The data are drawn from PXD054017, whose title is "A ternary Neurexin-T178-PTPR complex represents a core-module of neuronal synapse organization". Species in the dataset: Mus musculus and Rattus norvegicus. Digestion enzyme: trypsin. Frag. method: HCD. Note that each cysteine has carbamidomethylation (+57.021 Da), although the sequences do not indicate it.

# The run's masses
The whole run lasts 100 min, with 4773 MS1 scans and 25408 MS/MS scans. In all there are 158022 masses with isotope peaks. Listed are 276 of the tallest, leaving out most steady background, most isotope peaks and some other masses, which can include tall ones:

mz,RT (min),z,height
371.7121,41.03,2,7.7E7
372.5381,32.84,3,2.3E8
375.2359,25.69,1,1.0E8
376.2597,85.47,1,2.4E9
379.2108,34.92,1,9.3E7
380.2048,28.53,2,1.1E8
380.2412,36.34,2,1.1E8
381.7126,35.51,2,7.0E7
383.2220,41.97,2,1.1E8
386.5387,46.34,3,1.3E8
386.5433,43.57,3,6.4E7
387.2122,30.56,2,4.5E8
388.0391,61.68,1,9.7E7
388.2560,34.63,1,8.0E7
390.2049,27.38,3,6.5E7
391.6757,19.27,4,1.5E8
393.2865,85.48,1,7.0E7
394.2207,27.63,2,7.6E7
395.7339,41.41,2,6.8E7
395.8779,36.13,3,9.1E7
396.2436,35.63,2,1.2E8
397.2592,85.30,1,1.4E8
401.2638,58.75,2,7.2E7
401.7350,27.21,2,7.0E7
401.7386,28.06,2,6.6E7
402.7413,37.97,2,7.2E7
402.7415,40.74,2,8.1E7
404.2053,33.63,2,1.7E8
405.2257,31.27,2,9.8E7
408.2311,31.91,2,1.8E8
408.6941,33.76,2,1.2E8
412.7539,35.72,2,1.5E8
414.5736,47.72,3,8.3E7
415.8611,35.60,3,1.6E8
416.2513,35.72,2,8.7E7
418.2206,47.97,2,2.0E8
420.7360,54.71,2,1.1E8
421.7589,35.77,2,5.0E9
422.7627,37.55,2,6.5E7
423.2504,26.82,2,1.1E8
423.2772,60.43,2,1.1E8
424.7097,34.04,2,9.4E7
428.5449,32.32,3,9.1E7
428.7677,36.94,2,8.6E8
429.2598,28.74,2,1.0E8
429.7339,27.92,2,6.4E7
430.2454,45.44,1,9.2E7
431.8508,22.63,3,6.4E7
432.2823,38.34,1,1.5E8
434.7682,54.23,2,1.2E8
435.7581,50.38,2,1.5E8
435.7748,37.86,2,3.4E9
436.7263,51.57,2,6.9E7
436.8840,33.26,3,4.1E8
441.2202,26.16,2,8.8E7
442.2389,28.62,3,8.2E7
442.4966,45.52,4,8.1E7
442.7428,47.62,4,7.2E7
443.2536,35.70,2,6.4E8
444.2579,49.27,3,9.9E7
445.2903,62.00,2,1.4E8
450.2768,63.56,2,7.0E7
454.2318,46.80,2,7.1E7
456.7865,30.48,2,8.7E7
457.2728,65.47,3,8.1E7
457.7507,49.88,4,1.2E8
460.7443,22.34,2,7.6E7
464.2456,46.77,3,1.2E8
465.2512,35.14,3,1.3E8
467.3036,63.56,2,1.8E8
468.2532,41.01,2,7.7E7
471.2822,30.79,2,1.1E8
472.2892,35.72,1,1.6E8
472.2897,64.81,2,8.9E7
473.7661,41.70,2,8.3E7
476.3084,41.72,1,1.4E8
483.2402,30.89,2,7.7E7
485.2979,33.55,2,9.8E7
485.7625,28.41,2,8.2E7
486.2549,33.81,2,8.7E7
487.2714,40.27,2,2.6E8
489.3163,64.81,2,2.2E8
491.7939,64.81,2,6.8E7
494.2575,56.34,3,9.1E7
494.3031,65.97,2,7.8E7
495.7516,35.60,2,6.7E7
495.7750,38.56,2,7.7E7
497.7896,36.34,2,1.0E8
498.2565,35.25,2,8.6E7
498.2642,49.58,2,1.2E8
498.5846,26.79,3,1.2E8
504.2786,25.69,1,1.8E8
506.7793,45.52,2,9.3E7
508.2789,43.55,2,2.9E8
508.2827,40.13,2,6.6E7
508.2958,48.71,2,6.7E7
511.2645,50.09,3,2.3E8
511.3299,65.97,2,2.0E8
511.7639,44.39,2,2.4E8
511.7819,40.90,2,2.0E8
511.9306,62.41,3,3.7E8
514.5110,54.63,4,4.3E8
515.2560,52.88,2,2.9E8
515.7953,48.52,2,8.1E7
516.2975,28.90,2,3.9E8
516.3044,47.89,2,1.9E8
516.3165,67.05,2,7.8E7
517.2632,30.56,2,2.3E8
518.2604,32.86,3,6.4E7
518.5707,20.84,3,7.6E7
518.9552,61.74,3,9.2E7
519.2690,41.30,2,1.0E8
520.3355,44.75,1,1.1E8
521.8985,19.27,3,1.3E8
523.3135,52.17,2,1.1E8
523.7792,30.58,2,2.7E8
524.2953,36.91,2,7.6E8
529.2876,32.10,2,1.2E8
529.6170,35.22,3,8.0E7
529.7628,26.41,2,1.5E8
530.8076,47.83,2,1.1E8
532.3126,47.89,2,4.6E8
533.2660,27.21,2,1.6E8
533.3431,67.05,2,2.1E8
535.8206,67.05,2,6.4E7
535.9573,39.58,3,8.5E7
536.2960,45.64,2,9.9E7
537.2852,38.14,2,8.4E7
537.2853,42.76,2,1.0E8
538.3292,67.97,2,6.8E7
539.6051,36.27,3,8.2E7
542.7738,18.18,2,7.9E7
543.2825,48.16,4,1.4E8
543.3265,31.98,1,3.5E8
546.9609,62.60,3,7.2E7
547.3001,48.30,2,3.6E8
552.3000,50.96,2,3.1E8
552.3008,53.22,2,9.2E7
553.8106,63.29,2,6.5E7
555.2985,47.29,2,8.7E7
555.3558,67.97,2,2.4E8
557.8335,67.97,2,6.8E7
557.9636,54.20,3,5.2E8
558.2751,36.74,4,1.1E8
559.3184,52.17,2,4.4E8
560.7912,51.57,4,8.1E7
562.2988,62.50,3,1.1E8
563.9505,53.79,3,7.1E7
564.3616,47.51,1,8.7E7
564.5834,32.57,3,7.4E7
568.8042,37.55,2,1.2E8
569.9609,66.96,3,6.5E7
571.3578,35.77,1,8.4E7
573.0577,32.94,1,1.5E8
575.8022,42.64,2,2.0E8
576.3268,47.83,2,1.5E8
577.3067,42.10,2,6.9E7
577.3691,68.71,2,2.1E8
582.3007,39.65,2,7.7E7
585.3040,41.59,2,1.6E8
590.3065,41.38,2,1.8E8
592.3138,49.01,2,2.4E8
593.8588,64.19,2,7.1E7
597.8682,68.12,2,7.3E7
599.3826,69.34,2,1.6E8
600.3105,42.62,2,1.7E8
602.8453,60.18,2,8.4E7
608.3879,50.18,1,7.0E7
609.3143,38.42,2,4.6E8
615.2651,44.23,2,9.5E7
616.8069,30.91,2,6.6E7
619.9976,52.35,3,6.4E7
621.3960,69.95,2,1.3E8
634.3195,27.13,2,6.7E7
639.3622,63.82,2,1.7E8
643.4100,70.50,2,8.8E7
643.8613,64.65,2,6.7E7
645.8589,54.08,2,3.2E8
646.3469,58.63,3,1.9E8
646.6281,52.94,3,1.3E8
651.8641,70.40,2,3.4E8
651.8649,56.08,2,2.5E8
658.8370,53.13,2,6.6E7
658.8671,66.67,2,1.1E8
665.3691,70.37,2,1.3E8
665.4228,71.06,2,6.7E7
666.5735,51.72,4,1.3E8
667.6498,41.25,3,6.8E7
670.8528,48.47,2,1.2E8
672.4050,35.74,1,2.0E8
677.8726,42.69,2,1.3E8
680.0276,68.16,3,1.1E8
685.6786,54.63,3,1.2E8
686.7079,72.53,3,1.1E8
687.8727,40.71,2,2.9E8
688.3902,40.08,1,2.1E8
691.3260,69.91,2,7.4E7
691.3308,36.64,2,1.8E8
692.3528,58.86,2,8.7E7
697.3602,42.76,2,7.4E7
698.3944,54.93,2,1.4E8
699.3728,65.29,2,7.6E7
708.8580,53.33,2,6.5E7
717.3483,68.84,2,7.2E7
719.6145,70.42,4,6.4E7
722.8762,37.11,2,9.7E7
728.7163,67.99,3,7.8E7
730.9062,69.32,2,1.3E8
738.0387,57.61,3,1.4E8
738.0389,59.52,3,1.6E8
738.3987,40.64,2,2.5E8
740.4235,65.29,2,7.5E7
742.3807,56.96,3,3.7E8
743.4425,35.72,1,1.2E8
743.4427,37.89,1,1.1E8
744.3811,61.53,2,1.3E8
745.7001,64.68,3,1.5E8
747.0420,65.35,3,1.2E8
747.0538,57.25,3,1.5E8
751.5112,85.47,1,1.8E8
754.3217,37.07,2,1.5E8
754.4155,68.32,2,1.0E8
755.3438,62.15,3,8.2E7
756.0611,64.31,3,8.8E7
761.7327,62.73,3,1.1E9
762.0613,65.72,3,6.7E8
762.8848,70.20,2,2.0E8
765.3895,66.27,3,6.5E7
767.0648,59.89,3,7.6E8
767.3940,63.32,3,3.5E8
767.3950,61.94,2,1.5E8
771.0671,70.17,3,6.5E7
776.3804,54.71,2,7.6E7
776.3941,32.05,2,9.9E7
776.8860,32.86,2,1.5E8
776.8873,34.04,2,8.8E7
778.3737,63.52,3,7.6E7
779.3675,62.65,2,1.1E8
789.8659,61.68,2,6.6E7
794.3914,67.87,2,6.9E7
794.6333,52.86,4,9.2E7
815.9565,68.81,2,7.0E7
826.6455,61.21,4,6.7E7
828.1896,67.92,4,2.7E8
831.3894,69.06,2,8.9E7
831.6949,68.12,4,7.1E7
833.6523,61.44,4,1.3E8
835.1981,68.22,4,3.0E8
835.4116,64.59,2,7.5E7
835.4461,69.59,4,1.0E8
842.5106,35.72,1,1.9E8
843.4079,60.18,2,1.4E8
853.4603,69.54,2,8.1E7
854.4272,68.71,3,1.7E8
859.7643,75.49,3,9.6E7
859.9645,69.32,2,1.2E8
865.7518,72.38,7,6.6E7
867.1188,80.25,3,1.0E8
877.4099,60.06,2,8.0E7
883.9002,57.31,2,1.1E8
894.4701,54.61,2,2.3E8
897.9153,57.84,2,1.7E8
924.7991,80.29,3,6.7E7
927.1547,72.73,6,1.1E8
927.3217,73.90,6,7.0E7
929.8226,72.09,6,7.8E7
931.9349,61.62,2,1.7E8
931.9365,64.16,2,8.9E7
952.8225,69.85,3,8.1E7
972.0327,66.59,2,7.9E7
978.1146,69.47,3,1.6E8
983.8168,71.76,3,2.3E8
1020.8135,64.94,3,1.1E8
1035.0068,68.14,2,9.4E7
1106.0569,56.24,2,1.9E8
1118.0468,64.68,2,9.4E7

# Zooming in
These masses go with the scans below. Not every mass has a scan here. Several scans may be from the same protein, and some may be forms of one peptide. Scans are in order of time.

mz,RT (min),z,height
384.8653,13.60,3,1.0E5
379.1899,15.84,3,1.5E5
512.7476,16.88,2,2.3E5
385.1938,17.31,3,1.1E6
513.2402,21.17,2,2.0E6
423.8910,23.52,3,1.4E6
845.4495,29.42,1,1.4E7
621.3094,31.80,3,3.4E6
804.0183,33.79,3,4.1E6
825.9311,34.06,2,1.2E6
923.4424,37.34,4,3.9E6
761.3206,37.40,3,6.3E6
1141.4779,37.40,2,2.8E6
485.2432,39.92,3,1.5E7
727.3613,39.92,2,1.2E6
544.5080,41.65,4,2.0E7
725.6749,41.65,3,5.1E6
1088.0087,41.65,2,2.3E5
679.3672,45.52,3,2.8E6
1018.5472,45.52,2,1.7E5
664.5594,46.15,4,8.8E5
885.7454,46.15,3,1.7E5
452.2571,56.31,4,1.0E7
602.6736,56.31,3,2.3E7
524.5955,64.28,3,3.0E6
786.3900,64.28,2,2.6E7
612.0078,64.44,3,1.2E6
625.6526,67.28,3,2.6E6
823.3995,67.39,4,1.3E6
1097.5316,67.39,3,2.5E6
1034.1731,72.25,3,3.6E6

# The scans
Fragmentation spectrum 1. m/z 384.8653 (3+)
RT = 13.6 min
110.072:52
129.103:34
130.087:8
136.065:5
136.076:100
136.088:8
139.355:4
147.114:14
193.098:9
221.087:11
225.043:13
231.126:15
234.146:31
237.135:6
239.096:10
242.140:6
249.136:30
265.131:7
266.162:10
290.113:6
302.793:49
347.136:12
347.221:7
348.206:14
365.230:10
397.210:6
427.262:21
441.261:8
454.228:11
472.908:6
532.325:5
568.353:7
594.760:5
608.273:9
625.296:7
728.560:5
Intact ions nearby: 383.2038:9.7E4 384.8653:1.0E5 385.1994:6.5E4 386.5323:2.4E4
Best hit: KHVYGNGYSK, probability 99%
Fragment assignments: imm. Y (136.076) | imm. H (110.072) | y1-H2O (129.103) | y2 (234.146) | b2-NH3 (249.136) | y1 (147.114) | b3-NH3 (348.206) | y4 (454.228) | b3 (365.230) | b2 (266.162) | y6-NH3 (608.273) | y1-NH3 (130.087) | y6 (625.296) | b3-H2O (347.221) | y3 (397.210) | int. HV (237.135)

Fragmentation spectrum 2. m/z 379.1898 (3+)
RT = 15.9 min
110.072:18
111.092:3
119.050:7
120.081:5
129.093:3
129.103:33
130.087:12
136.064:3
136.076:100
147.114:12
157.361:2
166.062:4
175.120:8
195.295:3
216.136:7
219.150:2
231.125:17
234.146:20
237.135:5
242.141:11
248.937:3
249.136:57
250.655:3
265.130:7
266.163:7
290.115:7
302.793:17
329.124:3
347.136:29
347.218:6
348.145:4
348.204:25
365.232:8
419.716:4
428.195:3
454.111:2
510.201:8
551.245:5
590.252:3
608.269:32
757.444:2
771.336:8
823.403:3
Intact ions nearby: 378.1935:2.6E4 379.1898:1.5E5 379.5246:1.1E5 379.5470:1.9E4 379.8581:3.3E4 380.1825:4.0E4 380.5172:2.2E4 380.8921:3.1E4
Relative to scan 1, the neutral mass is about 17.03 Da lighter. The peaks in common include that scan's b2, b3, y1 and y2. Moved by the same mass: scan 1's y6 to 608.269.
Best hit: KHVYGN[Ammonia-loss]GYSK, probability 70%
Fragment assignments: imm. Y (136.076) | b2-NH3 (249.136) | y1-H2O (129.103) | y6 (608.269) | b3-NH3 (348.204) | y2 (234.146) | imm. H (110.072) | y1-NH3 (130.087) | y1 (147.114) | b3 (365.232) | y7 (771.336) | b2 (266.163) | y2-H2O (216.136) | b3-H2O (347.218) | y5 (551.245) | int. HV (237.135)

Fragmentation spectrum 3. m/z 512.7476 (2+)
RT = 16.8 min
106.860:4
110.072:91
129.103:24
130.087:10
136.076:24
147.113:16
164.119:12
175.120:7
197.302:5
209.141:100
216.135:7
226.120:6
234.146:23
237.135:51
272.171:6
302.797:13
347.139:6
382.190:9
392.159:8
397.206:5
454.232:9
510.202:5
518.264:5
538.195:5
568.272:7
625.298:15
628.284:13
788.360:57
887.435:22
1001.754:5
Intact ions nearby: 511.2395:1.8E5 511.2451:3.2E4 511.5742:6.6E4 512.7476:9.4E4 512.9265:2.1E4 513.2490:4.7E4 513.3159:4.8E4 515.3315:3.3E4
Against scan 1, this peptide measures about 128.09 Da lighter. Shared peaks include that scan's y1, y2, y3, y4 and y6. Moved by the same mass: that scan's b3 to 237.135 (b2 here).
Best hit: HVYGNGYSK, probability 99%
Fragment assignments: a2 (209.141) | imm. H (110.072) | y7 (788.360) | b2 (237.135) | imm. Y (136.076) | y1-H2O (129.103) | y2 (234.146) | y8 (887.435) | y1 (147.113) | y6 (625.298) | b6 (628.284) | y1-NH3 (130.087) | b3-H2O (382.190) | y4 (454.232) | int. YGNG (392.159) | y2-H2O (216.135) | y5 (568.272) | y3 (397.206)

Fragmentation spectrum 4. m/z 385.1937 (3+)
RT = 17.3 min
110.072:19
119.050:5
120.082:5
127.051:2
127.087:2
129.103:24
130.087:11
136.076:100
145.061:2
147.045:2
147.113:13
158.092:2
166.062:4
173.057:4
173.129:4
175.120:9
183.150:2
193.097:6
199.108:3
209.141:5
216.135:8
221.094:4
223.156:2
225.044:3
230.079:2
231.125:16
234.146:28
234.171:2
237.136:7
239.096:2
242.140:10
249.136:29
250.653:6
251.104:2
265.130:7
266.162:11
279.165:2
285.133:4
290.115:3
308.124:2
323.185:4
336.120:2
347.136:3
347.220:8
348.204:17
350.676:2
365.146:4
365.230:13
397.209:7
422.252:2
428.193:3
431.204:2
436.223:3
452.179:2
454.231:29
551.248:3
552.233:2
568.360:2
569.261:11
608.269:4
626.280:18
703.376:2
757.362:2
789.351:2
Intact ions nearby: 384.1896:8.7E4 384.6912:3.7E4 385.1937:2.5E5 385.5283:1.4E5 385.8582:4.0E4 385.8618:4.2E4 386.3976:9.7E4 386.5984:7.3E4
Against scan 1, this peptide measures about 0.99 Da heavier. Recurring here: that scan's b2, b3, y1, y2, y3 and y4. Shifted by that mass: scan 1's y6 to 626.280.
Best hit: KHVYGN[Deamidated]GYSK, probability 99%
Fragment assignments: imm. Y (136.076) | b2-NH3 (249.136) | y4 (454.231) | y2 (234.146) | y1-H2O (129.103) | imm. H (110.072) | y6 (626.280) | b3-NH3 (348.204) | y1 (147.113) | b3 (365.230) | y5 (569.261) | b2 (266.162) | y1-NH3 (130.087) | b3-H2O (347.220) | y2-H2O (216.135) | y3 (397.209) | int. HV (237.136) | int. YG-CO (193.097) | int. HV-CO (209.141) | int. YG (221.094) | int. GN[Deamidated] (173.057) | y5^2 (285.133) | y6-H2O (608.269) | int. GYS-H2O (290.115) | y4-H2O (436.223) | y3^2 (199.108) | y5-H2O (551.248) | int. GN[Deamidated]-CO (145.061) | int. GYS (308.124) | y7 (789.351) | b7 (757.362) | y5-NH3 (552.233) | int. YGN[Deamidated] (336.120) | int. GN[Deamidated]G (230.079) | int. YS (251.104) | b6^2 (350.676)

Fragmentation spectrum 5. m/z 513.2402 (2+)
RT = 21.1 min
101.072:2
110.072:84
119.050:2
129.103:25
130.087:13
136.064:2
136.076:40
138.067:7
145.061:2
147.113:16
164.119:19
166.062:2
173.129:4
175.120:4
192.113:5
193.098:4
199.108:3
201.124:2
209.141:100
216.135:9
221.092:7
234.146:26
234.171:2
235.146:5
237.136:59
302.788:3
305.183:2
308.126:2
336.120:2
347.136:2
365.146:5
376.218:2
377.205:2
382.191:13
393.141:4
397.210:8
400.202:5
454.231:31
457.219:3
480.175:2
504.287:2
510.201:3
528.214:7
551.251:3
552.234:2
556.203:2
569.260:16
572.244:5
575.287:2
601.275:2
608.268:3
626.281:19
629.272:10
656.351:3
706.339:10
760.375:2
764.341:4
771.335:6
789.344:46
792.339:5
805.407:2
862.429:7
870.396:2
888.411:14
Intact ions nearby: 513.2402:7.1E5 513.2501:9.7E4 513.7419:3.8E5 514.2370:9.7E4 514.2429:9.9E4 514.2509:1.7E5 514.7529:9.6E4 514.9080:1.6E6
Relative to scan 3, this peptide measures about 0.99 Da heavier. The peaks in common include that scan's b2, y1, y2, y3 and y4. Moved by the same mass: scan 3's b6 to 629.272, y5 to 569.260, y6 to 626.281, y7 to 789.344, y8 to 888.411.
Best hit: HVYGN[Deamidated]GYSK, probability 99%
Fragment assignments: a2 (209.141) | imm. H (110.072) | b2 (237.136) | y7 (789.344) | imm. Y (136.076) | y4 (454.231) | y2 (234.146) | y1-H2O (129.103) | y6 (626.281) | y5 (569.260) | y1 (147.113) | y8 (888.411) | b3-H2O (382.191) | y1-NH3 (130.087) | b6 (629.272) | y2-H2O (216.135) | y3 (397.210) | int. YG (221.092) | y7-H2O (771.335) | b5 (572.244) | b7 (792.339) | b3 (400.202) | a7 (764.341) | int. YGN[Deamidated]G (393.141) | int. YG-CO (193.098) | y5-H2O (551.251) | y6-H2O (608.268) | b4 (457.219) | a6 (601.275) | int. YGN[Deamidated] (336.120) | y5-NH3 (552.234) | y8-H2O (870.396) | int. GYS (308.126)

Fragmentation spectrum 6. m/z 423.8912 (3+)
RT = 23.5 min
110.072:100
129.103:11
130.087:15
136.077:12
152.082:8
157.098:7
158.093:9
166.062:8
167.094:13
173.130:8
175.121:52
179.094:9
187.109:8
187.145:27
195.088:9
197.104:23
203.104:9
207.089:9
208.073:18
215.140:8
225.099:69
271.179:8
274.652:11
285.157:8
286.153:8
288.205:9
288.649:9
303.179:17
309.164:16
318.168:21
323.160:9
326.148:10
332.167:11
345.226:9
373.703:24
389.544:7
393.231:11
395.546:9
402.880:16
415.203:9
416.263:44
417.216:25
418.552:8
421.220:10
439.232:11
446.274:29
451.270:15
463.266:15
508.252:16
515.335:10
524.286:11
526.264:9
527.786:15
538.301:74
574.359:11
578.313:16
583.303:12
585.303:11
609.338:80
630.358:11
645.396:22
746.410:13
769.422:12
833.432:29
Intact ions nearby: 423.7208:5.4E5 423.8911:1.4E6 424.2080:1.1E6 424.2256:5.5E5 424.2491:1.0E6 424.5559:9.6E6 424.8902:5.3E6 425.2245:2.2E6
Best hit: NTERPPETGLR, probability 99%
Fragment assignments: y1 (175.121) | y4 (446.274) | y10^2 (578.313) | y9^2 (527.786) | y8^2 (463.266) | y7 (769.422) | y1-NH3 (158.093) | y2 (288.205) | y3 (345.226) | y2-NH3 (271.179)
Probably co-isolated: SHTLSHASYLR (3+, m/z 424.56): b2 (225.099) | b3 (326.148) | b4 (439.232) | y3 (451.270) | b5 (526.264) | y4 (538.301) | y5 (609.338) | y7 (833.432)

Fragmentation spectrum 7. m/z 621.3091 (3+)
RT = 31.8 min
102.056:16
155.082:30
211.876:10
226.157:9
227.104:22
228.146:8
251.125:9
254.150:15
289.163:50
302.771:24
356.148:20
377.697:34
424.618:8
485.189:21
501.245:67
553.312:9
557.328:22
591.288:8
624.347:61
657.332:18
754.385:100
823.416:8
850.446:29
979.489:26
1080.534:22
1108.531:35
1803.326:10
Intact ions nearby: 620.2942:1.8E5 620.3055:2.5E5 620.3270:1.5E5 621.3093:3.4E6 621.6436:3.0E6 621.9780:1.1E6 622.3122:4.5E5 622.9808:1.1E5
Best hit: ARPEVAPEEEPGVPDNR, probability 99%
Fragment assignments: y7 (754.385) | y4 (501.245) | b6 (624.347) | y2 (289.163) | b10 (1108.531) | y7^2 (377.697) | int. PG (155.082) | b8 (850.446) | b9 (979.489) | int. PE (227.104) | a10 (1080.534) | int. PEEE (485.189) | int. PEE (356.148) | y6 (657.332) | imm. E (102.056) | int. PGV (254.150) | y4^2 (251.125) | b5 (553.312) | b2 (228.146)

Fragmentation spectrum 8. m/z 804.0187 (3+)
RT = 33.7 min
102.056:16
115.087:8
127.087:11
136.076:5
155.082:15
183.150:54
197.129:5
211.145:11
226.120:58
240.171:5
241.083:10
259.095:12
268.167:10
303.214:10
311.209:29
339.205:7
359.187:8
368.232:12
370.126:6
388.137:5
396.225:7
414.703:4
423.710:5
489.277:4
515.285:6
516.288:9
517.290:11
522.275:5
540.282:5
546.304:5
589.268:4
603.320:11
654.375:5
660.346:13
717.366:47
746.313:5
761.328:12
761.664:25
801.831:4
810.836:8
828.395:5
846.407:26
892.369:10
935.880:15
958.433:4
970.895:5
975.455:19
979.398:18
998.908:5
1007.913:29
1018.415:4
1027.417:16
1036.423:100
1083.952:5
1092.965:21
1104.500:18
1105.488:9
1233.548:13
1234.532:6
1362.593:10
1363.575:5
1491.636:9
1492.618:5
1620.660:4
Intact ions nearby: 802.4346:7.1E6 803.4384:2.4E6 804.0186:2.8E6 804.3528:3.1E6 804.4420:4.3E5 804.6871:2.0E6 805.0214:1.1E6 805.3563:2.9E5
Best hit: AGPLGGSSYEEEEEEEGGGGGERK, probability 99%
Fragment assignments: y20^2 (1036.423) | b3 (226.120) | int. PL-CO (183.150) | y8 (717.366) | a4 (311.209) | y19^2 (1007.913) | y9 (846.407) | y22^3 isotope (761.664) | y21^2 (1092.965) | y10 (975.455) | y18^2 (979.398) | y11 (1104.500) | y20-H2O^2 (1027.417) | imm. E (102.056) | y17^2 (935.880) | int. GP (155.082) | y7 (660.346) | y12 (1233.548) | a5 (368.232) | int. EE (259.095) | y22^3 (761.328) | int. PL (211.145) | int. GP-CO (127.087) | y6 (603.320) | y2 (303.214) | int. GPL (268.167) | y13 (1362.593) | y16^2 (892.369) | int. EE-H2O (241.083) | y14 (1491.636) | y15^2 (810.836) | y8^2 (359.187) | b5 (396.225) | b4 (339.205) | int. EEE-H2O (370.126) | y14^2 (746.313) | imm. Y (136.076) | y5 (546.304) | b7-H2O (522.275) | y9-H2O (828.395) | int. EEE (388.137) | y19-H2O^2 (998.908) | y18-NH3^2 (970.895) | y9^2 (423.710) | y21-H2O^2 (1083.952) | b7 (540.282) | y10-NH3 (958.433) | y15-H2O^2 (801.831) | y4 (489.277) | y9-H2O^2 (414.703) | y15 (1620.660)

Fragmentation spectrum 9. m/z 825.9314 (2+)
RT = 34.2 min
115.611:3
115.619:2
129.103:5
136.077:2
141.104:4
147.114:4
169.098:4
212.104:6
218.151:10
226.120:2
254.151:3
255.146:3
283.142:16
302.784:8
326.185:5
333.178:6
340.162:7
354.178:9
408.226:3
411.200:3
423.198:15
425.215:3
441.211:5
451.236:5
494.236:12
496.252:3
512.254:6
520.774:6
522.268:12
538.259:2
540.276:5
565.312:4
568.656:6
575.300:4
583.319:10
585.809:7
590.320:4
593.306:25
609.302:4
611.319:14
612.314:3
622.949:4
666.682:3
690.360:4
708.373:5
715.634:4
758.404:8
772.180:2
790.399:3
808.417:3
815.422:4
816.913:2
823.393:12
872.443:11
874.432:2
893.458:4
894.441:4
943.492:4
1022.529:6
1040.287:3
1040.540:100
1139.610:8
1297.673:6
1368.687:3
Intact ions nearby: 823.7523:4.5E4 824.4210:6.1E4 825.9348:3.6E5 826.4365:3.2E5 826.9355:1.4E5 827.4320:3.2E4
Best hit: APGGAGTVPAGGPASAVDAK, probability 99%
Fragment assignments: y12 (1040.540) | b8-H2O (593.306) | b4 (283.142) | b8 (611.319) | b7-H2O (494.236) | y10 (872.443) | a8 (583.319) | y2 (218.151) | b5 (354.178) | y13 (1139.610) | y8 (758.404) | int. PGGAG (340.162) | b7 (512.254) | y15 (1297.673) | y3 (333.178) | y12^2 (520.774) | y12-H2O (1022.529) | int. PGG (212.104) | y1-H2O (129.103) | int. PGGAGT (441.211) | b9 (708.373) | a5 (326.185) | b2 (169.098) | a2 (141.104) | b12 (893.458) | y11 (943.492) | y1 (147.114) | y6 (590.320) | b9-H2O (690.360) | y9 (815.422) | b6 (411.200) | y14-NH3^2 (612.314) | a4 (255.146) | y19^2 (790.399) | y16 (1368.687) | b3 (226.120) | prec-H2O^2 (816.913)

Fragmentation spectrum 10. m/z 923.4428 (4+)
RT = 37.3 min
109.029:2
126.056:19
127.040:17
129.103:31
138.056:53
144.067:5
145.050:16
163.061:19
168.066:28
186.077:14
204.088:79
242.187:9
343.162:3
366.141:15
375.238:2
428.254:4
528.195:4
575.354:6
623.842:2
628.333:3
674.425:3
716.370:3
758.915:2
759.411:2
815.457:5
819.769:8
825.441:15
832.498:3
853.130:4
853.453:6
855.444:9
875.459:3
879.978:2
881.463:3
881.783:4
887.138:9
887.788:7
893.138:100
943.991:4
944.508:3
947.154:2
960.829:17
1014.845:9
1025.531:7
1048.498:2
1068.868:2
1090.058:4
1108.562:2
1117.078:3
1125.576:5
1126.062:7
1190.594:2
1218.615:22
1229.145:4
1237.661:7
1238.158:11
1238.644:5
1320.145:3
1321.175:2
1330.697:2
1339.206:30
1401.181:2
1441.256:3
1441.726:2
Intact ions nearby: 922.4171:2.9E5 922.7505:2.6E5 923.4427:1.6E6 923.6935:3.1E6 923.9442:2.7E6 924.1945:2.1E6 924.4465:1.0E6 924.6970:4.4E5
Best hit: LKGEAEYQEIRNPNGTVTVISR, glycosylated (about 1216 Da of glycan, composition uncertain), probability 90%
Fragment assignments: Y1^3 (893.138) | HexNAc oxonium (204.088) | HexNAc fragment oxonium (138.056) | Y1^2 (1339.206) | HexNAc-2H2O oxonium (168.066) | Y2^3 (960.829) | Y0^3 (825.441) | HexHexNAc oxonium (366.141) | HexNAc-H2O oxonium (186.077) | Y0^2 isotope (1238.158) | b2 (242.187) | Y3^3 (1014.845) | Y0^2 (1237.661) | y5 (575.354) | y8-NH3 (815.457) | HexNAc fragment oxonium (144.067) | Hex2HexNAc oxonium (528.195) | b4 (428.254) | y8 (832.498) | b12^2 (716.370) | y20^2 (1117.078) | y6 (674.425) | b6 (628.333) | Y4^3 (1068.868) | y3 (375.238) | b9 (1048.498) | y20-NH3^2 (1108.562)

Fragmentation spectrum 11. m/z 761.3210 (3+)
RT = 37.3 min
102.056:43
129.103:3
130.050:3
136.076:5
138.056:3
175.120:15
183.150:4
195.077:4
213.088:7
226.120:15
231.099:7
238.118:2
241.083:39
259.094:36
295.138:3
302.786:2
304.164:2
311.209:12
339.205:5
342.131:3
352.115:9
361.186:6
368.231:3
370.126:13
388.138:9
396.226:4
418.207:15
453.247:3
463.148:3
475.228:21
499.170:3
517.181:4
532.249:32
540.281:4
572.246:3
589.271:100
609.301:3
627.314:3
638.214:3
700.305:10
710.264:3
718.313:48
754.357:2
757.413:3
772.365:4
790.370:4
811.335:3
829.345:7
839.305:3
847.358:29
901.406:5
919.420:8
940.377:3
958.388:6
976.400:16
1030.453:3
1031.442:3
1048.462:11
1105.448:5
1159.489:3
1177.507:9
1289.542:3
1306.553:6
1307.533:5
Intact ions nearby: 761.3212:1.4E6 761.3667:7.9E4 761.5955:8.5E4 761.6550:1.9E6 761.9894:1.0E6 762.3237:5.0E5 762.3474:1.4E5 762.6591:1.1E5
Compared with scan 8, the neutral mass is about 128.09 Da lighter. Recurring here: that scan's b3, b4, b5 and b7. Shifted by that mass: scan 8's y2 to 175.120 (y1 here), y4 to 361.186 (y3 here), y5 to 418.207 (y4 here), y6 to 475.228 (y5 here), y7 to 532.249 (y6 here).
Best hit: AGPLGGSSYEEEEEEEGGGGGER, probability 99%
Fragment assignments: y7 (589.271) | y8 (718.313) | imm. E (102.056) | int. EE-H2O (241.083) | int. EE (259.094) | y6 (532.249) | y9 (847.358) | y5 (475.228) | y10 (976.400) | y4 (418.207) | b3 (226.120) | y1 (175.120) | int. EEE-H2O (370.126) | a4 (311.209) | b11 (1048.462) | y8-H2O (700.305) | int. EEE (388.138) | b12 (1177.507) | b10 (919.420) | int. EE-CO (231.099) | y9-H2O (829.345) | b13 (1306.553) | y10-H2O (958.388) | y3 (361.186) | y11 (1105.448) | b4 (339.205) | imm. Y (136.076) | b10-H2O (901.406) | b9-H2O (772.365) | int. EEEE (517.181) | b7 (540.281) | b9 (790.370) | b5 (396.226) | b11-H2O (1030.453) | y7-NH3 (572.246) | b12-H2O (1159.489) | b8 (627.314) | b8-H2O (609.301) | b6 (453.247) | y7^2 (295.138) | a5 (368.231) | y2 (304.164) | y5^2 (238.118)

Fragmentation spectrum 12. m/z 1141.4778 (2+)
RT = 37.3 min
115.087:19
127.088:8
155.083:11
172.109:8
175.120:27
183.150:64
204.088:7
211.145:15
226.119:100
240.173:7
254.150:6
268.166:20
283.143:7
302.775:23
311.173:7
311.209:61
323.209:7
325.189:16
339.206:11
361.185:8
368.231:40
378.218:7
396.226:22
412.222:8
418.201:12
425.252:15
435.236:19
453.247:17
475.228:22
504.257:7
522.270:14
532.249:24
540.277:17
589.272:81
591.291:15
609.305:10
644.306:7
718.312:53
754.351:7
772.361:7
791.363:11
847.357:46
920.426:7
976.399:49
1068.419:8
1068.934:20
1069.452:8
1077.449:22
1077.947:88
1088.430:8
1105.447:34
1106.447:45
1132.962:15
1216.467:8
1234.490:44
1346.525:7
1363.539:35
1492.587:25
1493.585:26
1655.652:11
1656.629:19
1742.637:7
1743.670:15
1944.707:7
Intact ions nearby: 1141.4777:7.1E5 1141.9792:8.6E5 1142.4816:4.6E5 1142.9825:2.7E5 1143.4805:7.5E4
Same neutral mass as scan 11, at another charge and at about the same time. Recurring here: scan 11's y4, y5, y6, y7, y8, y9, y10 and y11.
Best hit: AGPLGGSSYEEEEEEEGGGGGER, probability 99%
Fragment assignments: b3 (226.119) | y7 (589.272) | int. PL-CO (183.150) | a4 (311.209) | y8 (718.312) | y10 (976.399) | y9 (847.357) | y11 isotope (1106.447) | y12 (1234.490) | a5 (368.231) | y13 (1363.539) | y11 (1105.447) | y1 (175.120) | y14 isotope (1493.585) | y14 (1492.587) | y6 (532.249) | b5 (396.226) | y5 (475.228) | y21^2 (1077.449) | y21-NH3^2 (1068.934) | int. GPL (268.166) | b6-H2O (435.236) | b6 (453.247) | b7 (540.277) | int. GPLG (325.189) | prec-NH3^2 (1132.962) | a6 (425.252) | int. PL (211.145) | b7-H2O (522.270) | y4 (418.201) | int. GP (155.083) | y15 (1655.652) | b4 (339.206) | b8-H2O (609.305) | y12-H2O (1216.467) | int. GP-CO (127.088) | y11-NH3 (1088.430) | y3 (361.185) | int. PLGGS (412.222) | b9-H2O (772.361) | b5-H2O (378.218)

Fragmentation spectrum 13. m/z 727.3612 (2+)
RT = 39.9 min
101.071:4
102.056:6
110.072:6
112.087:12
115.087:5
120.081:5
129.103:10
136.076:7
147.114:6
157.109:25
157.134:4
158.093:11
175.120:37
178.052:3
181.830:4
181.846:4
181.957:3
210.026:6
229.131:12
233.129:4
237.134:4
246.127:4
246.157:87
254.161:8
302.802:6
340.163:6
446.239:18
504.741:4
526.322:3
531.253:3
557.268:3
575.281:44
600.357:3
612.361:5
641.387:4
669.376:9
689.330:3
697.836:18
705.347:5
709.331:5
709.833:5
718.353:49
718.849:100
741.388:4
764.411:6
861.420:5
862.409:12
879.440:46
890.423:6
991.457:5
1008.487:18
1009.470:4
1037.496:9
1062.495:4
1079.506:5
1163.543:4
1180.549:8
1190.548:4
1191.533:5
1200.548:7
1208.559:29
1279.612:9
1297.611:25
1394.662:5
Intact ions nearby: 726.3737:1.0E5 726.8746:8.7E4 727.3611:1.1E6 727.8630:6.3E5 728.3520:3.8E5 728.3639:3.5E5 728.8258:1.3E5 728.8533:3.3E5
Best hit: RPYFTVDEAEAR, probability 99%
Fragment assignments: prec-NH3^2 (718.849) | y2 (246.157) | prec-H2O^2 (718.353) | b7 (879.440) | y5 (575.281) | y1 (175.120) | b10 (1208.559) | y1-H2O (157.109) | y11 (1297.611) | b8 (1008.487) | y4 (446.239) | imm. R-NH3 (112.087) | y2-NH3 (229.131) | b7-NH3 (862.409) | y1-NH3 (158.093) | b11 (1279.612) | y9 (1037.496) | b2 (254.161) | imm. Y (136.076) | y10 (1200.548) | b6 (764.411) | imm. E (102.056) | y8 (890.423) | b9 (1079.506) | b10-NH3 (1191.533) | imm. F (120.081) | b7-H2O (861.420) | b8-NH3 (991.457) | b8^2 (504.741) | b10-H2O (1190.548) | b2-NH3 (237.134) | b9-NH3 (1062.495) | y5-H2O (557.268) | b9-H2O^2 (531.253)

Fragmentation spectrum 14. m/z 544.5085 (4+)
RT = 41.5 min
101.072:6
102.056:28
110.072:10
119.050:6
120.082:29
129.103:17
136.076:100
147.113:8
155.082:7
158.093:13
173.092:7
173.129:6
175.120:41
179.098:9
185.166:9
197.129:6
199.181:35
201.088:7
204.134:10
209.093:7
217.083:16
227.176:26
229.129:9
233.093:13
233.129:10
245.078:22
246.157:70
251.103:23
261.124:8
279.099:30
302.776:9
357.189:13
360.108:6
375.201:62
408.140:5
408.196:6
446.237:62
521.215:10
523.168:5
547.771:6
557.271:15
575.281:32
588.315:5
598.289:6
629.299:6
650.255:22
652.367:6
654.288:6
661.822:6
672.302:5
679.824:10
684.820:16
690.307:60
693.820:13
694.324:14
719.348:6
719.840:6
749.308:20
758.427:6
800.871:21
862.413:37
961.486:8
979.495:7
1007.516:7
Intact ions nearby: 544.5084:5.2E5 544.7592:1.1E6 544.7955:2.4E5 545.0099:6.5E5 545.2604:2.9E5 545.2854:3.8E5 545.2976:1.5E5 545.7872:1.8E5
Against scan 13, the neutral mass is about 721.30 Da heavier. The peaks in common include that scan's y1, y2, y4 and y5.
Best hit: YDEDAKRPYFTVDEAEAR, probability 99%
Fragment assignments: imm. Y (136.076) | y2 (246.157) | y3 (375.201) | y4 (446.237) | y6 (690.307) | y1 (175.120) | y5 (575.281) | b2 (279.099) | imm. F (120.082) | imm. E (102.056) | a2 (251.103) | int. DE (245.078) | b13^2 (800.871) | int. DE-CO (217.083) | b11-H2O^2 (684.820) | y5-H2O (557.271) | b11^2 isotope (694.324) | y3-H2O (357.189) | y1-NH3 (158.093) | b11^2 (693.820) | int. PY-CO (233.129) | y2-NH3 (229.129) | y3-H2O^2 (179.098) | int. PY (261.124) | int. EA-CO (173.092) | int. EA (201.088) | int. DED (360.108) | int. PYF (408.196) | b3 (408.140) | b4 (523.168) | y6-H2O (672.302)

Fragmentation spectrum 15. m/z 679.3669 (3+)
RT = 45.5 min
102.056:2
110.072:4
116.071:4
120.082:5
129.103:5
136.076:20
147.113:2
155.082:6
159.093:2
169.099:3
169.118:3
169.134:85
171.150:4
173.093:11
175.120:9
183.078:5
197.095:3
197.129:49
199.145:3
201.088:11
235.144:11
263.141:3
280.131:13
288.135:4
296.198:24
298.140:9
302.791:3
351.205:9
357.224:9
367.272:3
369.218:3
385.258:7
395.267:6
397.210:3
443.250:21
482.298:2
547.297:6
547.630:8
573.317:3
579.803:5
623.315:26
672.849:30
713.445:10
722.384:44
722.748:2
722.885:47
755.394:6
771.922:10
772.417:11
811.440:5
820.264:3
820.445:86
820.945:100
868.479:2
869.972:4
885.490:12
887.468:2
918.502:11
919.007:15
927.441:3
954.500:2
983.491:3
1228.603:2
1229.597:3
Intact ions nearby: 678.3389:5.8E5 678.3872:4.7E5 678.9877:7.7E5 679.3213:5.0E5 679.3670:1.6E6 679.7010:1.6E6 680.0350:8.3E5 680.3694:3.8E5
Best hit: EAPVPVVVSSADGDTARPLR, probability 99%
Fragment assignments: y16^2 isotope (820.945) | y16^2 (820.445) | int. PV-CO (169.134) | int. PV (197.129) | y14^2 isotope (722.885) | y14^2 (722.384) | y13^2 (672.849) | y12^2 (623.315) | int. VPV (296.198) | y8^2 (443.250) | y18^2 isotope (919.007) | b3-H2O (280.131) | y8 (885.490) | b2 (201.088) | y18^2 (918.502) | a2 (173.093) | y15^2 isotope (772.417) | y15^2 (771.922) | y6 (713.445) | y6^2 (357.224) | b3 (298.140) | y1 (175.120) | y3 (385.258) | int. VPVV (395.267) | y11^2 (579.803) | y7-NH3 (811.440) | b2-H2O (183.078) | y17^2 (869.972) | int. VV-CO (171.150) | int. VV (199.145) | y9-NH3 (983.491) | int. AP (169.099) | y12-NH3 isotope (1229.597) | b4 (397.210) | a1 (102.056) | y8-NH3 (868.479) | y12-NH3 (1228.603) | int. PVVVS (482.298)

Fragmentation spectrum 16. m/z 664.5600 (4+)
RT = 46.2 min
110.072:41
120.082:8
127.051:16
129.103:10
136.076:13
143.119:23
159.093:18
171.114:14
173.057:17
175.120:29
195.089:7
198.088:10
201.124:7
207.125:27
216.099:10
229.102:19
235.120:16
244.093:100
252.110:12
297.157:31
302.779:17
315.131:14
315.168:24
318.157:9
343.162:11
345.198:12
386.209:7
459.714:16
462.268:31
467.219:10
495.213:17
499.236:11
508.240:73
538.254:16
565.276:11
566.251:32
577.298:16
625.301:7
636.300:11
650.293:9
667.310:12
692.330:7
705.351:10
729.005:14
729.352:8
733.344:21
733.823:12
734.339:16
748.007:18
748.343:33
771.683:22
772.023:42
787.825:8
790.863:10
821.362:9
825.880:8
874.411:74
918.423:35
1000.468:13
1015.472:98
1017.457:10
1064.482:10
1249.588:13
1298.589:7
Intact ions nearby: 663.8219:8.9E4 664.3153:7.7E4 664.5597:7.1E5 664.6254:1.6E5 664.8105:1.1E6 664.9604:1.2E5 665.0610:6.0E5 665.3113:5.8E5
Best hit: GDAVAGWGGHPALGCPHPPEDDSSLR, probability 99%
Fragment assignments: b3 (244.093) | y9 (1015.472) | y16^2 (874.411) | y9^2 (508.240) | y22^3 isotope (772.023) | imm. H (110.072) | y8 (918.423) | y21^3 isotope (748.343) | y4 (462.268) | y1 (175.120) | int. HP-CO (207.125) | a4 (315.168) | int. AV-CO (143.119) | y22^3 (771.683) | imm. W (159.093) | y21^3 (748.007) | b2 (173.057) | y8^2 (459.714) | int. HP (235.120) | y5 (577.298) | y20^3 (729.005) | int. AV (171.114) | y11 (1249.588) | y13^2 (733.823) | int. GGH (252.110) | b4 (343.162) | y9-H2O^2 (499.236) | a3 (216.099) | y7 (821.362) | y15^2 (825.880) | y11^2 (625.301) | int. SL (201.124) | y6 (692.330) | int. GH (195.089)

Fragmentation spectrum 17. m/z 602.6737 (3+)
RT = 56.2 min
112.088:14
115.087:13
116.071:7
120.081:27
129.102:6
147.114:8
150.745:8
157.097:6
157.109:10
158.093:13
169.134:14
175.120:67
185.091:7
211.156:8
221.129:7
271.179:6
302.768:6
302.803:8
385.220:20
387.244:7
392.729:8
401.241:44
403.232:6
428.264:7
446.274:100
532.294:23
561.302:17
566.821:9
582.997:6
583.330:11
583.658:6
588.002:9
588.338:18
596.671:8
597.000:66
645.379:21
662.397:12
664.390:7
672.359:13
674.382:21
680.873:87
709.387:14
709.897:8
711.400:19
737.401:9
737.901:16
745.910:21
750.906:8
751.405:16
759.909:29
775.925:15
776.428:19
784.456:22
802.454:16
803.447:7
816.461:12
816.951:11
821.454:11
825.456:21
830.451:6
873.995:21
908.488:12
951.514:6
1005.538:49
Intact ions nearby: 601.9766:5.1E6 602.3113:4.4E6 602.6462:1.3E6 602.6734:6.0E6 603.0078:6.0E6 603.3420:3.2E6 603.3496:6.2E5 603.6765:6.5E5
Best hit: RVEFLRPSFIDGTIR, probability 99%
Fragment assignments: y4 (446.274) | b11^2 (680.873) | y1 (175.120) | prec-NH3^3 (597.000) | y9 (1005.538) | b6^2 (401.241) | b13^2 (759.909) | imm. F (120.081) | b4 (532.294) | b6-NH3 (784.456) | b5 (645.379) | y6 (674.382) | y14^2 (825.456) | b3 (385.220) | y13^2 isotope (776.428) | y12^2 (711.400) | y5 (561.302) | b13-NH3^2 (751.405) | y13^2 (775.925) | b12^2 (709.387) | imm. R-NH3 (112.088) | y1-NH3 (158.093) | b11-NH3^2 (672.359) | b14^2 (816.461) | y8 (908.488) | y14-NH3^2 (816.951) | y7 (821.454) | y1-H2O (157.109) | b9^2 (566.821) | b13-H2O^2 (750.906) | prec-H2O^3 (596.671) | b6-NH3^2 (392.729) | y7-H2O (803.447) | y4-H2O (428.264) | int. PS (185.091) | y2-NH3 (271.179) | int. PS-CO (157.097)

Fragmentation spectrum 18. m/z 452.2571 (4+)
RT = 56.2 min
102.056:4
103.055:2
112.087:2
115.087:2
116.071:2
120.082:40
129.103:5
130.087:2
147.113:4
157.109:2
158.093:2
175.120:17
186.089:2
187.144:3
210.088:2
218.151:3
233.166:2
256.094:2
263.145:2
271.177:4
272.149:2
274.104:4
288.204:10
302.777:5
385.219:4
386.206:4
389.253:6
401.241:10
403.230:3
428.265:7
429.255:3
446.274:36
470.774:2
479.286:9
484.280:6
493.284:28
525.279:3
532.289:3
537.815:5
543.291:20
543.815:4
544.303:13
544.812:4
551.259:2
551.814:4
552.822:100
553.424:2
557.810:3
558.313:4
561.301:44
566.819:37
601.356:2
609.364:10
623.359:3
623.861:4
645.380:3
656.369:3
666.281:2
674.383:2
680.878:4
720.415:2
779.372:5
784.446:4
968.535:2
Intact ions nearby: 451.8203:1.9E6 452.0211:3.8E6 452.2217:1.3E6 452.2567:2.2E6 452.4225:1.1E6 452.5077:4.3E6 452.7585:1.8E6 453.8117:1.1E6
The same neutral mass as scan 17, in a different charge state and at about the same time. The peaks in common include that scan's b5, b6^2, b9^2, b11^2, y1, y4, y5 and y6.
Best hit: RVEFLRPSFIDGTIR, probability 99%
Fragment assignments: y5 (561.301) | imm. F (120.082) | b9^2 (566.819) | y4 (446.274) | b8^2 (493.284) | y5-H2O (543.291) | y1 (175.120) | y2 (288.204) | b6^2 (401.241) | y4-H2O (428.265) | b8-H2O^2 (484.280) | y3 (389.253) | b11^2 (680.878) | y2-NH3 (271.177) | b3 (385.219) | int. DGT (274.104) | imm. E (102.056) | b6-NH3 (784.446) | b5 (645.380) | y6-H2O (656.369) | b9-H2O^2 (557.810) | b10^2 (623.359) | b4 (532.289) | y1-NH3 (158.093) | y1-H2O (157.109) | y6 (674.383) | y5-H2O^2 (272.149) | imm. R-NH3 (112.087) | int. DGT-H2O (256.094) | b8-NH3 (968.535)

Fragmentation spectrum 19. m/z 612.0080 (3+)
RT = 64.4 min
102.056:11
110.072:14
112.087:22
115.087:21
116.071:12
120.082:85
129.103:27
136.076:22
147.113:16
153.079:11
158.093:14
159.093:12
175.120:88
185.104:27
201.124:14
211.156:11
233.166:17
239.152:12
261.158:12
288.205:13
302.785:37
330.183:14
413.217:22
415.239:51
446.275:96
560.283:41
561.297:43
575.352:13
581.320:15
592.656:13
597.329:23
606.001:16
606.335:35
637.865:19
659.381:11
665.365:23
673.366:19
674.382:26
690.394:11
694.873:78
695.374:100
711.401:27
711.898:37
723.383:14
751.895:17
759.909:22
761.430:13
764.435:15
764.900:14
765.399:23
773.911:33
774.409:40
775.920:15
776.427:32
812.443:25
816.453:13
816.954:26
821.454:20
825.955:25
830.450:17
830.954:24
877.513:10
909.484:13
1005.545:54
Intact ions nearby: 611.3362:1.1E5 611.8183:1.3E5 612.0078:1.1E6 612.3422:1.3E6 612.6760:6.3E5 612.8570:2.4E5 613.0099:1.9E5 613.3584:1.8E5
Against scan 18, the neutral mass is about 28.00 Da heavier. The peaks in common include scan 18's y1, y2, y4, y5 and y6. Moved by the same mass, divided by the ion's charge: scan 18's b3 to 413.217, b4 to 560.283, b6^2 to 415.239, b11^2 to 694.873.
Best hit: [Formyl]-RVEFLRPSFIDGTIR, probability 85%
Fragment assignments: b11^2 isotope (695.374) | y4 (446.275) | y1 (175.120) | imm. F (120.082) | b11^2 (694.873) | y9 (1005.545) | b6^2 (415.239) | y5 (561.297) | b4 (560.283) | b13^2 isotope (774.409) | y12^2 isotope (711.898) | prec-NH3^3 (606.335) | b13^2 (773.911) | b1 (185.104) | y12^2 (711.401) | y6 (674.382) | y14-NH3^2 (816.954) | b6-NH3 (812.443) | b14^2 isotope (830.954) | b13-NH3^2 (765.399) | b3 (413.217) | imm. R-NH3 (112.087) | y7 (821.454) | b5 (673.366) | y11^2 (637.865) | b14^2 (830.450) | int. FL-CO (233.166) | prec-H2O^3 (606.001) | y10^2 (581.320) | y13^2 (775.920) | y1-NH3 (158.093) | b13-H2O^2 (764.900) | b12^2 (723.383) | y14-H2O^2 (816.453) | b7-NH3 (909.484) | y2 (288.205) | int. FL (261.158) | imm. E (102.056)

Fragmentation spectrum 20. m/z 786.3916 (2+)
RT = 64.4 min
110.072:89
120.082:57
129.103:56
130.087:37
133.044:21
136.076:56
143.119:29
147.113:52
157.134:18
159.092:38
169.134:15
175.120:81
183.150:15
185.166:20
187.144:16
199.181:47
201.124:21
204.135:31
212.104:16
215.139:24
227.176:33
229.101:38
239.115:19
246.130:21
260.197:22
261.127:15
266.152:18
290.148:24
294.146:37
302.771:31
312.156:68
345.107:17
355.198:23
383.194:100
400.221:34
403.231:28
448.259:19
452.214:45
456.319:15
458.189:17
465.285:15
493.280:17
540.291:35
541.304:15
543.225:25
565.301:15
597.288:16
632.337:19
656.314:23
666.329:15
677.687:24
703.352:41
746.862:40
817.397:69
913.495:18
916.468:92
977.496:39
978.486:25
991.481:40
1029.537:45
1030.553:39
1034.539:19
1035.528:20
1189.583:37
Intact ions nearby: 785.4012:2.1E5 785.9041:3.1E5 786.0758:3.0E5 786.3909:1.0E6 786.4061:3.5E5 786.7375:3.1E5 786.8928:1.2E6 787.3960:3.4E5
Best hit: [Gln->pyro-Glu]-QSLACIVNYHLDR, probability 99%
Fragment assignments: b4 (383.194) | y7 (916.468) | imm. H (110.072) | y1 (175.120) | y6 (817.397) | b3 (312.156) | imm. Y (136.076) | y5 (703.352) | y9 (1189.583) | b3-H2O (294.146) | y4 (540.291) | y3 (403.231) | b5 (543.225) | y2 (290.148) | b6 (656.314) | a4 (355.198) | imm. C(cam) (133.044) | int. SL (201.124)

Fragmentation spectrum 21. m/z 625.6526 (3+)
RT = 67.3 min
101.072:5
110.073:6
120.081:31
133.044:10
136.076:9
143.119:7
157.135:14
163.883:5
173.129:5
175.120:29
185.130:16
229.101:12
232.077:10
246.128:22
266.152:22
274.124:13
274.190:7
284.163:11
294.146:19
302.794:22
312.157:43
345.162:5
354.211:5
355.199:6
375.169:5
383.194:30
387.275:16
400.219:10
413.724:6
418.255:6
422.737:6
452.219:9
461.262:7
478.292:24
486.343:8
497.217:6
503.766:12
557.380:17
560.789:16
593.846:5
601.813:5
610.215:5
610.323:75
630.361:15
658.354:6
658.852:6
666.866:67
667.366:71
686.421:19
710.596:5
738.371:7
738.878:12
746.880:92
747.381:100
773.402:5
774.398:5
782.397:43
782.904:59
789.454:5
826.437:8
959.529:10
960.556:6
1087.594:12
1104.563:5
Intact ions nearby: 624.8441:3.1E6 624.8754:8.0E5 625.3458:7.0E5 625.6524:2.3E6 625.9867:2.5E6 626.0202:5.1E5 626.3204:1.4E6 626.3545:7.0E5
Against scan 20, this peptide measures about 303.17 Da heavier. The peaks in common include that scan's b3, b4 and y1.
Best hit: [Gln->pyro-Glu]-QSLACIVNYHLDRFR, probability 99%
Fragment assignments: y11^2 isotope (747.381) | y11^2 (746.880) | y9^2 (610.323) | y10^2 isotope (667.366) | y10^2 (666.866) | y12^2 isotope (782.904) | y12^2 (782.397) | b3 (312.157) | imm. F (120.081) | b4 (383.194) | y1 (175.120) | y3 (478.292) | int. CI-CO (246.128) | b3-H2O (294.146) | y8^2 (560.789) | int. LA (185.130) | int. LA-CO (157.135) | int. CI (274.124) | y11-NH3^2 isotope (738.878) | y7^2 (503.766) | a3 (284.163) | int. AC (232.077) | imm. C(cam) (133.044) | imm. Y (136.076) | y6-NH3 (826.437) | y11-NH3^2 (738.371) | y3-NH3 (461.262) | imm. H (110.073) | y10-NH3^2 isotope (658.852) | a4 (355.199) | y6-NH3^2 (413.724) | y10-NH3^2 (658.354) | int. LAC (345.162) | y12-H2O^2 (773.402) | imm. Q (101.072) | y9-NH3^2 (601.813)

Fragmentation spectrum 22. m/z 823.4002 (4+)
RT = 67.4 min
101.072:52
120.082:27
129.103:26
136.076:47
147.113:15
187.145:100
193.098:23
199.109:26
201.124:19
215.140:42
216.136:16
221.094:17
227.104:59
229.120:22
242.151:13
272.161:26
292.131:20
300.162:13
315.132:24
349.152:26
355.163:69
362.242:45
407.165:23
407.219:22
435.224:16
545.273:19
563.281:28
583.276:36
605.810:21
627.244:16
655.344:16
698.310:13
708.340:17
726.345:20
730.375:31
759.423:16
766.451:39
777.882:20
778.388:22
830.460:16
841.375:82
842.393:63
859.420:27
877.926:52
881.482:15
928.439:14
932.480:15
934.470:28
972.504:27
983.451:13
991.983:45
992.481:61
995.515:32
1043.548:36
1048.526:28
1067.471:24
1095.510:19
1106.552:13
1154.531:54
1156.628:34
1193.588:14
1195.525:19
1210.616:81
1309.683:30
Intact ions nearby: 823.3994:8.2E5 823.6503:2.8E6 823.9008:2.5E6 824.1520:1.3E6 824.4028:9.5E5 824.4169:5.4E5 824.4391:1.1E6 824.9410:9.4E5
Best hit: TLGYQYDPEQLDLAENMVSQNDGSFISKK, probability 99%
Fragment assignments: a2 (187.145) | b7 (841.375) | y11 (1210.616) | int. PEQ (355.163) | y18^2 isotope (992.481) | int. PE (227.104) | imm. Q (101.072) | y16^2 (877.926) | imm. Y (136.076) | y18^2 (991.983) | y3 (362.242) | b2 (215.140) | y7 (766.451) | int. PEQLD (583.276) | y9 (995.515) | y12 (1309.683) | y17^2 (934.470) | y19^2 (1048.526) | b5 (563.281) | imm. F (120.082) | int. GYQ (349.152) | int. PE-CO (199.109) | b3 (272.161) | y1-H2O (129.103) | b9 (1067.471) | int. AEN (315.132) | int. GY-CO (193.098) | y14^2 isotope (778.388) | int. LD (229.120) | y11^2 (605.810) | int. YQ (292.131) | y14^2 (777.882) | b6 (726.345) | b5-H2O (545.273) | int. IS (201.124) | b10 (1195.525) | b6-H2O (708.340) | int. GY (221.094) | b4 (435.224) | int. SK (216.136) | y12^2 (655.344) | y1 (147.113) | y8 (881.482) | y11-NH3 (1193.588) | int. QL (242.151) | y10-NH3 (1106.552)

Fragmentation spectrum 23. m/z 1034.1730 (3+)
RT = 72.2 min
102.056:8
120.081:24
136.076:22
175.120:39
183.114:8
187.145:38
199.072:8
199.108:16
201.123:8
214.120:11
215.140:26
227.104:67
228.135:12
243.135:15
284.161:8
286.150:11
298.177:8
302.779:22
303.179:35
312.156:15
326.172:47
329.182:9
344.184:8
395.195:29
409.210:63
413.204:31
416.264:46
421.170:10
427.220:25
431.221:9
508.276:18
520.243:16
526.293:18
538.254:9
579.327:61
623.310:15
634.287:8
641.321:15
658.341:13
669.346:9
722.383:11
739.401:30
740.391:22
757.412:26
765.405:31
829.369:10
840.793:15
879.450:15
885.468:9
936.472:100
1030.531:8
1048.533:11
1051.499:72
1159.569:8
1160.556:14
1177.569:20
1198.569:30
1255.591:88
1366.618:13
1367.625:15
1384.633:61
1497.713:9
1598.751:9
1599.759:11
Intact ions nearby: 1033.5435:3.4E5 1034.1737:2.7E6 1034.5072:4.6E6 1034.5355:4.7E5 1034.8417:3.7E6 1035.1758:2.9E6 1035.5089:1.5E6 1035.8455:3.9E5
Best hit: ESLTLNVQYEPEVTIEGFDGNWYLQR, probability 99%
Fragment assignments: y7 (936.472) | y10 (1255.591) | y8 (1051.499) | int. EP (227.104) | y11 (1384.633) | y4 (579.327) | int. PEV (326.172) | y3 (416.264) | y1 (175.120) | int. LT-CO (187.145) | y2 (303.179) | y5 (765.405) | b4-H2O (413.204) | y9 (1198.569) | b7-H2O (739.401) | int. LT (215.140) | b7 (757.412) | int. PEVT (427.220) | imm. F (120.081) | b7-NH3 (740.391) | imm. Y (136.076) | b10 (1177.569) | b5-H2O (526.293) | int. VQYE (520.243) | int. EP-CO (199.108) | y6 (879.450) | b6-NH3 (641.321) | y11-H2O isotope (1367.625) | int. IE (243.135) | b3-H2O (312.156) | b10-NH3 (1160.556) | b6 (658.341) | y11-H2O (1366.618) | int. LN (228.135) | b9 (1048.533) | int. NV (214.120) | y2-NH3 (286.150) | y13 isotope (1599.759) | int. QYE (421.170) | int. TLN (329.182) | y13 (1598.751) | y12 (1497.713) | int. PEVTIE (669.346) | b8 (885.468) | b2-H2O (199.072) | int. SL (201.123) | b10-H2O (1159.569) | int. SL-H2O (183.114) | a1 (102.056) | b9-H2O (1030.531) | int. TIE (344.184)

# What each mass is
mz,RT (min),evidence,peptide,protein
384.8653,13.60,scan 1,KHVYGNGYSK,Nectin1
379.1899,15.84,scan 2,KHVYGN[Ammonia-loss]GYSK (uncertain),"Nectin1, if the peptide is right"
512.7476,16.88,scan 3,HVYGNGYSK,Nectin1
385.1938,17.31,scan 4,KHVYGN[Deamidated]GYSK,Nectin1
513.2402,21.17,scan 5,HVYGN[Deamidated]GYSK,Nectin1
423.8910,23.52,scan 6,NTERPPETGLR,Lmtk3
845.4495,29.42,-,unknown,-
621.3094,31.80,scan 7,ARPEVAPEEEPGVPDNR,Lmtk3
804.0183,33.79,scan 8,AGPLGGSSYEEEEEEEGGGGGERK,Nectin1
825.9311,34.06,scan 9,APGGAGTVPAGGPASAVDAK,Lmtk3
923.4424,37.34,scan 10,LKGEAEYQEIRNPNGTVTVISR carrying about 1216 Da of N-glycan of unsettled composition,Nectin1
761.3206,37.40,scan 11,AGPLGGSSYEEEEEEEGGGGGER,Nectin1
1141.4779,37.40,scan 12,AGPLGGSSYEEEEEEEGGGGGER,Nectin1
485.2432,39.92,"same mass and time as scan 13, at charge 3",RPYFTVDEAEAR,Nectin1
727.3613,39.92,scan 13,RPYFTVDEAEAR,Nectin1
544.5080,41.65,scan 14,YDEDAKRPYFTVDEAEAR,Nectin1
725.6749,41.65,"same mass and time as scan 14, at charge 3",YDEDAKRPYFTVDEAEAR,Nectin1
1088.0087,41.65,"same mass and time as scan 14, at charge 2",YDEDAKRPYFTVDEAEAR,Nectin1
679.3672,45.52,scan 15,EAPVPVVVSSADGDTARPLR,Lmtk3
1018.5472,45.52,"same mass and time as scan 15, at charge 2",EAPVPVVVSSADGDTARPLR,Lmtk3
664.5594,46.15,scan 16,GDAVAGWGGHPALGCPHPPEDDSSLR,Lmtk3
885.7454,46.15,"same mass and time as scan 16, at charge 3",GDAVAGWGGHPALGCPHPPEDDSSLR,Lmtk3
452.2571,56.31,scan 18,RVEFLRPSFIDGTIR,Nectin1
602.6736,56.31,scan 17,RVEFLRPSFIDGTIR,Nectin1
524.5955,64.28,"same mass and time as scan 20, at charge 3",[Gln->pyro-Glu]-QSLACIVNYHLDR,Nectin1
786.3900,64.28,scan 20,[Gln->pyro-Glu]-QSLACIVNYHLDR,Nectin1
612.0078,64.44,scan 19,[Formyl]-RVEFLRPSFIDGTIR,Nectin1
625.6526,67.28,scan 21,[Gln->pyro-Glu]-QSLACIVNYHLDRFR,Nectin1
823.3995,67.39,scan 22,TLGYQYDPEQLDLAENMVSQNDGSFISKK,Nectin1
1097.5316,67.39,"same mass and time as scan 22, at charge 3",TLGYQYDPEQLDLAENMVSQNDGSFISKK,Nectin1
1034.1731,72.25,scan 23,ESLTLNVQYEPEVTIEGFDGNWYLQR,Nectin1

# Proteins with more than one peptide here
- Scans 1, 3, 4, 5, 8, 10, 11, 12, 13, 14, 17, 18, 19, 20, 21, 22 and 23: 12 peptides of Nectin-1 (Nectin1, Q9JKF6, Mus musculus). These scans cover residues 96-110, 189-210, 222-262, 392-401, 427-450, 458-475 and 483-511 of its 515 residues. Scan 2 may belong here too.
- Scans 6, 7, 9, 15 and 16: 5 peptides of non-specific serine/threonine protein kinase (Lmtk3, F1LSB5, Rattus norvegicus). These scans cover residues 709-734, 1021-1031, 1115-1134, 1165-1181 and 1298-1317 of its 1450 residues.